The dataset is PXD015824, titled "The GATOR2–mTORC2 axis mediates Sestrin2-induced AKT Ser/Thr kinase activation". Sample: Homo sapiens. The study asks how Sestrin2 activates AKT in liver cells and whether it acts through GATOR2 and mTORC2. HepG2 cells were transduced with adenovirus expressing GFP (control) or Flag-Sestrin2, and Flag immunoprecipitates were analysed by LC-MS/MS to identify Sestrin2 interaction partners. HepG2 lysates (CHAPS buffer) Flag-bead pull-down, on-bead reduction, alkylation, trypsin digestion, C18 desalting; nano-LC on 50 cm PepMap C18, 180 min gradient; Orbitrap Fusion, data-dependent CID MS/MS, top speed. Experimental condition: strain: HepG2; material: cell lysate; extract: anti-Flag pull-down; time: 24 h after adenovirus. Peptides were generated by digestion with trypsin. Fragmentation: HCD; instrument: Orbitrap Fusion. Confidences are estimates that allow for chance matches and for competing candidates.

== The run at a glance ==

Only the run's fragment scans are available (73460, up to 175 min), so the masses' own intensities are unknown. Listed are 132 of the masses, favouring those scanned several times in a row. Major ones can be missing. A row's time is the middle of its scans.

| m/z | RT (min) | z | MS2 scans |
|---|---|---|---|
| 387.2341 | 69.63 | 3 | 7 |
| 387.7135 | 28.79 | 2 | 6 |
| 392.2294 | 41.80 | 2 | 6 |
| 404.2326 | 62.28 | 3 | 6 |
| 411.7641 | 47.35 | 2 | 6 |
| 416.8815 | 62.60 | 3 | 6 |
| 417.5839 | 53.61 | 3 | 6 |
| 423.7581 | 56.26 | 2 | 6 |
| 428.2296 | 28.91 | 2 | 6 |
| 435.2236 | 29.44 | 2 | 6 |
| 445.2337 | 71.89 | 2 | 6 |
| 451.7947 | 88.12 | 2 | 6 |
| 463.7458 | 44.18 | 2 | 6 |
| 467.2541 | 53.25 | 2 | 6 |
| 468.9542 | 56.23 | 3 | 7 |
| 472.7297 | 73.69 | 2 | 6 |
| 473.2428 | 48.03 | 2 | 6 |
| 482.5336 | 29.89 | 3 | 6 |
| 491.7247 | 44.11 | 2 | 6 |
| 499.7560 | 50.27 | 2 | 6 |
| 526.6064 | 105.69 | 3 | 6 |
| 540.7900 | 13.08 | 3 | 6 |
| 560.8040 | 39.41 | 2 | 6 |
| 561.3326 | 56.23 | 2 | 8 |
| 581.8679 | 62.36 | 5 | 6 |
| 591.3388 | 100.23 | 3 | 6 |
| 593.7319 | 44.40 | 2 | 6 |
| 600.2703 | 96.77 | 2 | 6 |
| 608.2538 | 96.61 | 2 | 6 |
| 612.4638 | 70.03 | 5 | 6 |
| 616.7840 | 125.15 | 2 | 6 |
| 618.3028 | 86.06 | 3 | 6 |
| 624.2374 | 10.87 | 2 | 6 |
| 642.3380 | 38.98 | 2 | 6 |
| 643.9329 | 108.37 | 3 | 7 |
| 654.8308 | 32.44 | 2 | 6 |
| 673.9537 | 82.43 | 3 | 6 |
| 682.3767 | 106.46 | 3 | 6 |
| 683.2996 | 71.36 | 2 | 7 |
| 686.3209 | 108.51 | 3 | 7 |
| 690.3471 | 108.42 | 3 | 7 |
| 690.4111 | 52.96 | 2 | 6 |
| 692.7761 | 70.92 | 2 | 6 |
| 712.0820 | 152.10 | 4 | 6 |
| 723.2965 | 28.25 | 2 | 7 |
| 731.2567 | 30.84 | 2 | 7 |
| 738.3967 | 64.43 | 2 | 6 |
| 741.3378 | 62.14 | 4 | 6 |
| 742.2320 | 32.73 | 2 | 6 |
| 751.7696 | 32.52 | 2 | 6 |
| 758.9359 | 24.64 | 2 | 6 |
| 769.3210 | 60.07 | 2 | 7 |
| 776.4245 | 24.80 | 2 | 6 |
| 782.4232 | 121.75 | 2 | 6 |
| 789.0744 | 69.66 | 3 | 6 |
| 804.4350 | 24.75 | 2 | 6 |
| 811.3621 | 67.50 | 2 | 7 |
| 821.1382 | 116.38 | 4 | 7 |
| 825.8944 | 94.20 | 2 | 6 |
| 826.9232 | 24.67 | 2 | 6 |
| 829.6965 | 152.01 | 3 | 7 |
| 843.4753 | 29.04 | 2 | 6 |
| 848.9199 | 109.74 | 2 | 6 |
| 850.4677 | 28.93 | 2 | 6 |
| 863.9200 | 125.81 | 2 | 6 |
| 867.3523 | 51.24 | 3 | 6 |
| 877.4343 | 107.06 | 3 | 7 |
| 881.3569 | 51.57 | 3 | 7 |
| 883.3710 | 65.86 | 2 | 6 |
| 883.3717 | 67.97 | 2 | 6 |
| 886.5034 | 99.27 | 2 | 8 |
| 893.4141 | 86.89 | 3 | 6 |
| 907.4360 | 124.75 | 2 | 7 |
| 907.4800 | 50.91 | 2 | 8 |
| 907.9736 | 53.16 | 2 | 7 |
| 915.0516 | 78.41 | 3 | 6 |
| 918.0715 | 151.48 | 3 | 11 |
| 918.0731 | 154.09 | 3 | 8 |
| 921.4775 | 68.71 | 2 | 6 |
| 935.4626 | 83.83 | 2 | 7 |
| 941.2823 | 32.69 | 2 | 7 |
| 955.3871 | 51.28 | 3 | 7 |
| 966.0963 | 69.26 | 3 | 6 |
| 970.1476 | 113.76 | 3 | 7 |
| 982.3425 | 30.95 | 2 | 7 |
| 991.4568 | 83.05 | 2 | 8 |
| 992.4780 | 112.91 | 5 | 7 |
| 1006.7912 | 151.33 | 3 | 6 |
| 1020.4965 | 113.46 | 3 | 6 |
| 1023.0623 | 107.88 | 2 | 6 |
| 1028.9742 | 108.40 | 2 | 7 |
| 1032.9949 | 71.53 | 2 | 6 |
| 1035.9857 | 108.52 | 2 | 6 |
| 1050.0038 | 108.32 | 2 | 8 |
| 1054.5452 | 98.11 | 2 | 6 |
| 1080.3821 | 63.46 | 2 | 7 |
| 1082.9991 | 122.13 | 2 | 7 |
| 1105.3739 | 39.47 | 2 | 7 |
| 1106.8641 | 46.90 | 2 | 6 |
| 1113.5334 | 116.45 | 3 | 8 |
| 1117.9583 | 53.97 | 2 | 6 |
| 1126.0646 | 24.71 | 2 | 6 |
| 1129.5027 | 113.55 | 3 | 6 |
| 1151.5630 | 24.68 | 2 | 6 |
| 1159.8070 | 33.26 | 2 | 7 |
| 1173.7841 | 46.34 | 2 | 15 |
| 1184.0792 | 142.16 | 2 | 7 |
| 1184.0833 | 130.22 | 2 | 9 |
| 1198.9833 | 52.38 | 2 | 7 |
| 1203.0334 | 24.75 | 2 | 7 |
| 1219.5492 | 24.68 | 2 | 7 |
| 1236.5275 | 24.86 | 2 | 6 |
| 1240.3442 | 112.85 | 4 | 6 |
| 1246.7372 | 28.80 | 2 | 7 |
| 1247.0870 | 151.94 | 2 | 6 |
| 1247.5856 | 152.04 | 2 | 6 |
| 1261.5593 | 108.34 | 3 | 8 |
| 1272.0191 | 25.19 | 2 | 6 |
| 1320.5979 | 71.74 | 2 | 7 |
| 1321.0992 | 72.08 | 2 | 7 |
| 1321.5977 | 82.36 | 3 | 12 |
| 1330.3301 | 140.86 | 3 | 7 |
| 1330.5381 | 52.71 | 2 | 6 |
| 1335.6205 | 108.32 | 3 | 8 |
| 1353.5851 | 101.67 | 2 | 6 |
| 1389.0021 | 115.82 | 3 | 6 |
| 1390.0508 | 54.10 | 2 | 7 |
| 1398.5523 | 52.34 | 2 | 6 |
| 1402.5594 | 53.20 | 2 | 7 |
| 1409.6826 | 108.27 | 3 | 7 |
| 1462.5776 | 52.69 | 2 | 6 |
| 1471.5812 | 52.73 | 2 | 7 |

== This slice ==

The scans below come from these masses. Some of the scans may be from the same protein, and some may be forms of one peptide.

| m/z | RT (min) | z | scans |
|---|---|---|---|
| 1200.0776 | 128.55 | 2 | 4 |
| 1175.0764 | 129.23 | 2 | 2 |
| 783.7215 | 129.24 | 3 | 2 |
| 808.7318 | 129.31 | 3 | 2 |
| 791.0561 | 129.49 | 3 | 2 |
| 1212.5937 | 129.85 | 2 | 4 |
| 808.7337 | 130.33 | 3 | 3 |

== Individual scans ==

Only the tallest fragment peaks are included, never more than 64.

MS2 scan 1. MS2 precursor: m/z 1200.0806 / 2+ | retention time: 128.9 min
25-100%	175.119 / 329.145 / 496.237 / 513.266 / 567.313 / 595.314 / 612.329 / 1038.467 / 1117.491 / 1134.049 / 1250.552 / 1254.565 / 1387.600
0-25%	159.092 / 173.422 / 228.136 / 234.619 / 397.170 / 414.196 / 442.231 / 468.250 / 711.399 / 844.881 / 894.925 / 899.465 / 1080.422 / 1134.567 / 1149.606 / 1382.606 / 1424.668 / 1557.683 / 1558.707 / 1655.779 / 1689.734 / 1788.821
Identified fragments: 175.119 (y1), 1038.467 (y7), 1250.552 (y9), 1387.600 (y10), 844.881 (y13++), 329.145 (b3), 442.231 (b4), 513.266 (b5), 612.329 (b6), 711.399 (b7), 899.465 (b9), 1149.606 (b11), 496.237 (b5-NH3), 595.314 (b6-NH3), 228.136 (internal-NL), 414.196 (internal-DNLA), 159.092 (immonium W)
ID: VDNLAVVMGLHPDYFTSFW[Dioxidation]R (prob. 80%); else another sequence or form (prob. 20%)
Protein: Sestrin-2 (SESN2, P58004), if the peptide is right

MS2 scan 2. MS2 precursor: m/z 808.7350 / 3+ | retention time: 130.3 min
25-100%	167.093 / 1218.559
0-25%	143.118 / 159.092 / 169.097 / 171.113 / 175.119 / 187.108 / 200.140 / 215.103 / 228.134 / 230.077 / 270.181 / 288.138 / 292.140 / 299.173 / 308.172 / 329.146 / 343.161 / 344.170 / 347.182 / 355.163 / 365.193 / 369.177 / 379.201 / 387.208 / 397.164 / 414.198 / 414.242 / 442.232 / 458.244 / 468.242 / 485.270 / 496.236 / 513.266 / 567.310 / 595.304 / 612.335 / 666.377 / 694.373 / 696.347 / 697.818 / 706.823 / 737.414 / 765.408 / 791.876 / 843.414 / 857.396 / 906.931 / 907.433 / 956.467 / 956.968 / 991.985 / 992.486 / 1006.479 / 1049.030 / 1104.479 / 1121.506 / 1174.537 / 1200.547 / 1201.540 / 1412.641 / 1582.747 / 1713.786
Identified fragments: 175.119 (y1), 595.304 (y4), 696.347 (y5), 843.414 (y6), 1006.479 (y7), 1121.506 (y8), 1218.559 (y9), 1412.641 (y10), 706.823 (y10++), 1582.747 (y12), 791.876 (y12++), 1713.786 (y13), 857.396 (y13++), 906.931 (y14++), 956.467 (y15++), 991.985 (y16++), 215.103 (b2), 329.146 (b3), 442.232 (b4), 513.266 (b5), 612.335 (b6), 344.170 (y2-NH3), 1104.479 (y8-NH3), 1200.547 (y9-H2O), 1201.540 (y9-NH3), 697.818 (y10-H2O++), 496.236 (b5-NH3), 694.373 (b7-NH3), 187.108 (a2), 485.270 (a5), 143.118 (internal-AV-CO), 171.113 (internal-AV), 200.140 (internal-NL-CO), 228.134 (internal-NL), 230.077 (internal-DN), 270.181 (internal-AVV), 288.138 (internal-VMG), 292.140 (internal-H[Carbamidomethyl]P), 299.173 (internal-NLA), 308.172 (internal-LH[Carbamidomethyl]), 343.161 (internal-DNL), 365.193 (internal-GLH[Carbamidomethyl]), 387.208 (internal-VVMG), 414.198 (internal-DNLA), 159.092 (immonium W), 907.433 (y14++ isotope), 956.968 (y15++ isotope), 992.486 (y16++ isotope)
ID: VDNLAVVMGLH[Carbamidomethyl]PDYFTSFWR (prob. 90%)
Protein: Sestrin-2 (SESN2, P58004)

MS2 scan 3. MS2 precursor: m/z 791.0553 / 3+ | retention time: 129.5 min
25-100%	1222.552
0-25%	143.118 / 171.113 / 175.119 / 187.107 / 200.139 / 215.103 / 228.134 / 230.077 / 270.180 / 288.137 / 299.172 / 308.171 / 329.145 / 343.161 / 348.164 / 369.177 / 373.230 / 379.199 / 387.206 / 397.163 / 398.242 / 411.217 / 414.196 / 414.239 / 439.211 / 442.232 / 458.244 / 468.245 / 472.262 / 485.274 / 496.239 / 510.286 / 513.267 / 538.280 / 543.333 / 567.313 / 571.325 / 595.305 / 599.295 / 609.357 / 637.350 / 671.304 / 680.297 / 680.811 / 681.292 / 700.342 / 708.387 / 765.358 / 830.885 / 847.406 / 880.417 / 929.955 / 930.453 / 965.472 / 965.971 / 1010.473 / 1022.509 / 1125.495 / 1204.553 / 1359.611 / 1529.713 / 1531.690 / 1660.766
Against scan 2, the neutral mass is about 53.04 Da lighter. Shared peaks include scan 2's b2, b3, b4, b5 and y1. Shifted by that mass, divided by the ion's charge: that scan's y10 to 1359.611, y12 to 1529.713, y12++ to 765.358, y13 to 1660.766, y13++ to 830.885.
Identified fragments: 175.119 (y1), 599.295 (y4), 700.342 (y5), 847.406 (y6), 1010.473 (y7), 1125.495 (y8), 1222.552 (y9), 1359.611 (y10), 1529.713 (y12), 765.358 (y12++), 1660.766 (y13), 830.885 (y13++), 880.417 (y14++), 929.955 (y15++), 965.472 (y16++), 215.103 (b2), 329.145 (b3), 442.232 (b4), 513.267 (b5), 930.453 (b17++), 348.164 (y2-NH3), 1204.553 (y9-H2O), 671.304 (y10-H2O++), 496.239 (b5-NH3), 595.305 (b6-NH3), 187.107 (a2), 485.274 (a5), 143.118 (internal-AV-CO), 171.113 (internal-AV), 200.139 (internal-NL-CO), 228.134 (internal-NL), 230.077 (internal-DN), 270.180 (internal-AVV), 288.137 (internal-VMG), 299.172 (internal-NLA), 308.171 (internal-GLH), 343.161 (internal-DNL), 387.206 (internal-VVMG), 398.242 (internal-NLAV), 414.196 (internal-DNLA), 439.211 (internal-MGLH), 965.971 (y16++ isotope)
ID: VDNLAVVMGLHPDYFTSFW[Trp->Kynurenin]R (prob. 90%)
Protein: Sestrin-2 (SESN2, P58004)

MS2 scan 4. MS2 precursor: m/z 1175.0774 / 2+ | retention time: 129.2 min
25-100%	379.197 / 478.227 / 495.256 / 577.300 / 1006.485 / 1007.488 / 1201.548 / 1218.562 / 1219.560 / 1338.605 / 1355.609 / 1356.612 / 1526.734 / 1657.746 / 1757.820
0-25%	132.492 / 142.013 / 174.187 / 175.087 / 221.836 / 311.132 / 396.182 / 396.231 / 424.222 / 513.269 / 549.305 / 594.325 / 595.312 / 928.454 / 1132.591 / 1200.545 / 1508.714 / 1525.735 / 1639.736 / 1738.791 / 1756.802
Identified fragments: 1006.485 (y7), 1218.562 (y9), 1355.609 (y10), 1525.735 (y12), 311.132 (b3), 424.222 (b4), 495.256 (b5), 594.325 (b6), 1200.545 (y9-H2O), 1201.548 (y9-NH3), 1338.605 (y10-NH3), 1508.714 (y12-NH3), 1639.736 (y13-NH3), 1738.791 (y14-NH3), 478.227 (b5-NH3), 577.300 (b6-NH3), 1007.488 (y7 isotope), 1219.560 (y9 isotope), 1526.734 (y12 isotope)
ID: VD[Dehydrated]NLAVVMGLHPDYFTSFWR (prob. 40%); else another sequence or form (prob. 60%)
Protein: Sestrin-2 (SESN2, P58004), if the peptide is right

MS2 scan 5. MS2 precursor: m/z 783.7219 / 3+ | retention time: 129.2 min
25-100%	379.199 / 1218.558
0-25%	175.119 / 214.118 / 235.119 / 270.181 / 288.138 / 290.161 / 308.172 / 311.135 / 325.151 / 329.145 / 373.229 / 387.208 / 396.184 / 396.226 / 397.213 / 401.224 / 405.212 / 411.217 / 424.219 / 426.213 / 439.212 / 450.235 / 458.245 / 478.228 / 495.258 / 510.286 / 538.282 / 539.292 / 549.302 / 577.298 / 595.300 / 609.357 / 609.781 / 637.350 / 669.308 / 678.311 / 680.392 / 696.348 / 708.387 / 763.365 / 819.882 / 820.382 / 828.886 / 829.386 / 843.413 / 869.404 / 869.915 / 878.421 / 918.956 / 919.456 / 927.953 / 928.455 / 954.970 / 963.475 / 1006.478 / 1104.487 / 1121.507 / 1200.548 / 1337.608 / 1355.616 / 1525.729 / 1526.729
Compared with scan 2, this peptide measures about 75.04 Da lighter. Shared peaks include that scan's y1, y4, y5, y6, y7, y8 and y9.
Identified fragments: 175.119 (y1), 595.300 (y4), 696.348 (y5), 843.413 (y6), 1006.478 (y7), 1121.507 (y8), 1218.558 (y9), 609.781 (y9++), 1355.616 (y10), 678.311 (y10++), 1525.729 (y12), 763.365 (y12++), 828.886 (y13++), 878.421 (y14++), 927.953 (y15++), 963.475 (y16++), 311.135 (b3), 424.219 (b4), 495.258 (b5), 1104.487 (y8-NH3), 1200.548 (y9-H2O), 1337.608 (y10-H2O), 669.308 (y10-H2O++), 819.882 (y13-H2O++), 918.956 (y15-H2O++), 478.228 (b5-NH3), 577.298 (b6-NH3), 396.226 (a4), 235.119 (internal-HP), 270.181 (internal-AVV), 288.138 (internal-VMG), 308.172 (internal-GLH), 325.151 (internal-D[Dehydrated]NL), 387.208 (internal-VVMG), 401.224 (internal-AVVM), 439.212 (internal-MGLH), 820.382 (y13-H2O++ isotope), 829.386 (y13++ isotope), 919.456 (y15-H2O++ isotope), 928.455 (y15++ isotope), 1526.729 (y12 isotope)
ID: VD[Dehydrated]NLAVVMGLHPDYFTSFWR (prob. 85%); else another sequence or form (prob. 15%)
Protein: Sestrin-2 (SESN2, P58004)

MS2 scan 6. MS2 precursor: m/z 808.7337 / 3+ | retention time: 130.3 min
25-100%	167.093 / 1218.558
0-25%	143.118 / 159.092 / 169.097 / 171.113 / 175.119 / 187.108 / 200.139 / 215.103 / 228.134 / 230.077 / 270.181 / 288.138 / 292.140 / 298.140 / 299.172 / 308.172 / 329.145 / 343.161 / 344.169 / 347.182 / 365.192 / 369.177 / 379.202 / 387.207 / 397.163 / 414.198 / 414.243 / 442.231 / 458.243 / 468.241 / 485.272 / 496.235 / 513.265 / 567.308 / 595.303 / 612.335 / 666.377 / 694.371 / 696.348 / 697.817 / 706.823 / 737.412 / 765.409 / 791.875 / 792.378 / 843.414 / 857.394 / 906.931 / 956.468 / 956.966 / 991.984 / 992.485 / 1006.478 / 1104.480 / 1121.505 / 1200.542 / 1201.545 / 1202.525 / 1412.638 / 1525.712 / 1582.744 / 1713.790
The same precursor as scan 2 and at about the same time. Shared peaks include that scan's y10++, y12, y12++, y13, y13++, y14++, y15++ and y16++.
Identified fragments: 175.119 (y1), 595.303 (y4), 696.348 (y5), 843.414 (y6), 1006.478 (y7), 1121.505 (y8), 1218.558 (y9), 1412.638 (y10), 706.823 (y10++), 1525.712 (y11), 1582.744 (y12), 791.875 (y12++), 1713.790 (y13), 857.394 (y13++), 906.931 (y14++), 956.468 (y15++), 991.984 (y16++), 215.103 (b2), 329.145 (b3), 442.231 (b4), 513.265 (b5), 612.335 (b6), 344.169 (y2-NH3), 1104.480 (y8-NH3), 1200.542 (y9-H2O), 697.817 (y10-H2O++), 496.235 (b5-NH3), 694.371 (b7-NH3), 187.108 (a2), 485.272 (a5), 143.118 (internal-AV-CO), 171.113 (internal-AV), 200.139 (internal-NL-CO), 228.134 (internal-NL), 230.077 (internal-DN), 270.181 (internal-AVV), 288.138 (internal-VMG), 292.140 (internal-H[Carbamidomethyl]P), 299.172 (internal-NLA), 308.172 (internal-LH[Carbamidomethyl]), 343.161 (internal-DNL), 365.192 (internal-GLH[Carbamidomethyl]), 387.207 (internal-VVMG), 414.198 (internal-DNLA), 159.092 (immonium W), 792.378 (y12++ isotope), 956.966 (y15++ isotope), 992.485 (y16++ isotope), 1201.545 (y9-H2O isotope)
ID: VDNLAVVMGLH[Carbamidomethyl]PDYFTSFWR (prob. 90%)
Protein: Sestrin-2 (SESN2, P58004)

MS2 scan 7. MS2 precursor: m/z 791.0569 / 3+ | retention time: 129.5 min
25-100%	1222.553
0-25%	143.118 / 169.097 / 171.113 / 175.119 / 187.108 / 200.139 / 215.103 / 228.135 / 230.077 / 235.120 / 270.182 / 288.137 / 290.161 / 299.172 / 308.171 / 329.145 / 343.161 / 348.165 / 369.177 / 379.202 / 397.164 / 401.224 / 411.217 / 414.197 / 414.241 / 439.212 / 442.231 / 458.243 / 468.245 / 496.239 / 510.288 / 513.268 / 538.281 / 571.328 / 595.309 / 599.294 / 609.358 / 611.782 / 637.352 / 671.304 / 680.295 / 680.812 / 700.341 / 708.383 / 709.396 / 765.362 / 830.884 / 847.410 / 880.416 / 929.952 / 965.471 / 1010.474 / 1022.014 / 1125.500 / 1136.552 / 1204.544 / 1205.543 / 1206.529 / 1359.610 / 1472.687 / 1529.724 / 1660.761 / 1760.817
The same precursor as scan 3 and at about the same time. The peaks in common include scan 3's y10, y12, y12++, y13, y13++, y14++, y15++ and y16++.
Identified fragments: 175.119 (y1), 599.294 (y4), 700.341 (y5), 847.410 (y6), 1010.474 (y7), 1125.500 (y8), 1222.553 (y9), 611.782 (y9++), 1359.610 (y10), 1472.687 (y11), 1529.724 (y12), 765.362 (y12++), 1660.761 (y13), 830.884 (y13++), 880.416 (y14++), 929.952 (y15++), 965.471 (y16++), 1022.014 (y17++), 1136.552 (y19++), 215.103 (b2), 329.145 (b3), 442.231 (b4), 513.268 (b5), 348.165 (y2-NH3), 1204.544 (y9-H2O), 671.304 (y10-H2O++), 496.239 (b5-NH3), 595.309 (b6-NH3), 187.108 (a2), 143.118 (internal-AV-CO), 171.113 (internal-AV), 200.139 (internal-NL-CO), 228.135 (internal-NL), 230.077 (internal-DN), 235.120 (internal-HP), 270.182 (internal-AVV), 288.137 (internal-VMG), 299.172 (internal-NLA), 308.171 (internal-GLH), 343.161 (internal-DNL), 401.224 (internal-AVVM), 414.197 (internal-DNLA), 439.212 (internal-MGLH), 1205.543 (y9-H2O isotope)
ID: VDNLAVVMGLHPDYFTSFW[Trp->Kynurenin]R (prob. 90%)
Protein: Sestrin-2 (SESN2, P58004)

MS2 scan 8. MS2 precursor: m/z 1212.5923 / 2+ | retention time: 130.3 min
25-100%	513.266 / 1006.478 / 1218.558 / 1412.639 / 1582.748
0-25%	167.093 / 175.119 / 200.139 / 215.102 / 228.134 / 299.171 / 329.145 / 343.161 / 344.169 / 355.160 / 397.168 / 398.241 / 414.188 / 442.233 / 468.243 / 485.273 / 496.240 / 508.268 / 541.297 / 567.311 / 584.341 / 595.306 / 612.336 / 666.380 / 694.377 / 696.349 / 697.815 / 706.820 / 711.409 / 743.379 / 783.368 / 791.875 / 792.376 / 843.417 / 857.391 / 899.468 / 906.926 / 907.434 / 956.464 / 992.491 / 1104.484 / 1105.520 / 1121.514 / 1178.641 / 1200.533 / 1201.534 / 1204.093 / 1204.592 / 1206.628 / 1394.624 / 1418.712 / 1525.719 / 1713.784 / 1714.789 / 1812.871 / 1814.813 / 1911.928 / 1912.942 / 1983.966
The same neutral mass as scan 6, in a different charge state and at about the same time. Shared peaks include that scan's y10++, y11, y12, y12++, y13, y13++, y14++ and y15++.
Identified fragments: 175.119 (y1), 508.268 (y3), 595.306 (y4), 696.349 (y5), 843.417 (y6), 1006.478 (y7), 1121.514 (y8), 1218.558 (y9), 1412.639 (y10), 706.820 (y10++), 1525.719 (y11), 1582.748 (y12), 791.875 (y12++), 1713.784 (y13), 857.391 (y13++), 1812.871 (y14), 906.926 (y14++), 1911.928 (y15), 956.464 (y15++), 215.102 (b2), 329.145 (b3), 442.233 (b4), 513.266 (b5), 612.336 (b6), 711.409 (b7), 899.468 (b9), 1206.628 (b11), 1418.712 (b13), 344.169 (y2-NH3), 1104.484 (y8-NH3), 1200.533 (y9-H2O), 1201.534 (y9-NH3), 1394.624 (y10-H2O), 697.815 (y10-H2O++), 783.368 (y12-NH3++), 496.240 (b5-NH3), 694.377 (b7-NH3), 485.273 (a5), 584.341 (a6), 1178.641 (a11), 1204.093 (prec-NH3++), 200.139 (internal-NL-CO), 228.134 (internal-NL), 299.171 (internal-NLA), 343.161 (internal-DNL), 398.241 (internal-NLAV), 792.376 (y12++ isotope), 907.434 (y14++ isotope), 1204.592 (prec-NH3++ isotope), 1714.789 (y13 isotope), 1912.942 (y15 isotope)
ID: VDNLAVVMGLH[Carbamidomethyl]PDYFTSFWR (prob. 90%)
Protein: Sestrin-2 (SESN2, P58004)

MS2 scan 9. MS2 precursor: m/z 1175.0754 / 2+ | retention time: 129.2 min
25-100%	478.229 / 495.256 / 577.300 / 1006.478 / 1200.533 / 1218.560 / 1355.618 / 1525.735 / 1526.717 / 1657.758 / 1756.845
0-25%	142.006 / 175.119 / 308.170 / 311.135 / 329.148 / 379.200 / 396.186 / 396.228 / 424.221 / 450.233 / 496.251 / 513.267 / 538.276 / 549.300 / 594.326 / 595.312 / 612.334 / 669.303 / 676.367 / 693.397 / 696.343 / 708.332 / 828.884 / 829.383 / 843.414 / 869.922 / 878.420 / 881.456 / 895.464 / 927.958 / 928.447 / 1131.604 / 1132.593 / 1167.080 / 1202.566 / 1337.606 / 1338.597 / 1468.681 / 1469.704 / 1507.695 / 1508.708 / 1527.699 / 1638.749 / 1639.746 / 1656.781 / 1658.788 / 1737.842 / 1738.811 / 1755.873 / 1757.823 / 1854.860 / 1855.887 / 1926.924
The same neutral mass as scan 5, at another charge and at about the same time. Recurring here: scan 5's y6, y7, y9, y10, y12, y13++, y14++ and y15++.
Identified fragments: 175.119 (y1), 696.343 (y5), 843.414 (y6), 1006.478 (y7), 1218.560 (y9), 1355.618 (y10), 1525.735 (y12), 1656.781 (y13), 828.884 (y13++), 878.420 (y14++), 927.958 (y15++), 311.135 (b3), 424.221 (b4), 495.256 (b5), 594.326 (b6), 693.397 (b7), 881.456 (b9), 1131.604 (b11), 1200.533 (y9-H2O), 1337.606 (y10-H2O), 1338.597 (y10-NH3), 669.303 (y10-H2O++), 1507.695 (y12-H2O), 1508.708 (y12-NH3), 1638.749 (y13-H2O), 1639.746 (y13-NH3), 1738.811 (y14-NH3), 478.229 (b5-NH3), 577.300 (b6-NH3), 676.367 (b7-NH3), 1737.842 (b16-NH3), 308.170 (internal-GLH), 396.186 (internal-D[Dehydrated]NLA), 829.383 (y13++ isotope)
ID: VD[Dehydrated]NLAVVMGLHPDYFTSFWR (prob. 80%); else another sequence or form (prob. 20%)
Protein: Sestrin-2 (SESN2, P58004), if the peptide is right

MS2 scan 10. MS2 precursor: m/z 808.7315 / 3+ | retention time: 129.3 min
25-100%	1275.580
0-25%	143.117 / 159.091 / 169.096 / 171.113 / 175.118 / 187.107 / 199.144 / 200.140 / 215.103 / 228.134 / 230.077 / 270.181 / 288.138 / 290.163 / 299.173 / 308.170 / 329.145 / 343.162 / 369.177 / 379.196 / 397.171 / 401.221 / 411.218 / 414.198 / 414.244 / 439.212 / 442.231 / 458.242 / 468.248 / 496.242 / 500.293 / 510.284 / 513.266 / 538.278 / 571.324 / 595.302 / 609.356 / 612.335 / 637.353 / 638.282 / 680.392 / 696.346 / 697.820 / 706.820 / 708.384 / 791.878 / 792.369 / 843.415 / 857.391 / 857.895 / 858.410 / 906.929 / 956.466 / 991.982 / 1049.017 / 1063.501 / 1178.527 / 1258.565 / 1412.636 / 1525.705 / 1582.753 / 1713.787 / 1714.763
Identified fragments: none made
ID: none found

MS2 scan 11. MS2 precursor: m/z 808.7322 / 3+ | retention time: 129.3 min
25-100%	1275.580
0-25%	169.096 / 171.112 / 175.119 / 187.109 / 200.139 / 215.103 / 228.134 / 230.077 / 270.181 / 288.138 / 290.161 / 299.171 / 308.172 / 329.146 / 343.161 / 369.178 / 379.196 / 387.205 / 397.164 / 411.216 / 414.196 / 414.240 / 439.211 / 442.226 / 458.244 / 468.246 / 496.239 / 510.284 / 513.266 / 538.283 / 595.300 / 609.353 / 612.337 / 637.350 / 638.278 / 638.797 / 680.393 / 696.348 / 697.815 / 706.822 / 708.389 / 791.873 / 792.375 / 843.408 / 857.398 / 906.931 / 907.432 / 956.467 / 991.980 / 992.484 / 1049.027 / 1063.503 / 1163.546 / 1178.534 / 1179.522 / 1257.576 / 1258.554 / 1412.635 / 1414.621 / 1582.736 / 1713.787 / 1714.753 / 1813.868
Identified fragments: none made
ID: no peptide assigned

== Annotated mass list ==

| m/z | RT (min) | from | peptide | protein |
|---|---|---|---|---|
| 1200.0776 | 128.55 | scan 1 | VDNLAVVMGLHPDYFTSFW[Dioxidation]R (uncertain) | SESN2, if the peptide is right |
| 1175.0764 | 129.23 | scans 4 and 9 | VD[Dehydrated]NLAVVMGLHPDYFTSFWR (uncertain) | SESN2, if the peptide is right |
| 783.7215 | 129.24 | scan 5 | VD[Dehydrated]NLAVVMGLHPDYFTSFWR | SESN2 |
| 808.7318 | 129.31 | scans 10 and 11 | no label | - |
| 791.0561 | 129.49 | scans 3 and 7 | VDNLAVVMGLHPDYFTSFW[Trp->Kynurenin]R | SESN2 |
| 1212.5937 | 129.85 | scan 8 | VDNLAVVMGLH[Carbamidomethyl]PDYFTSFWR | SESN2 |
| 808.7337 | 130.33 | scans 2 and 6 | VDNLAVVMGLH[Carbamidomethyl]PDYFTSFWR | SESN2 |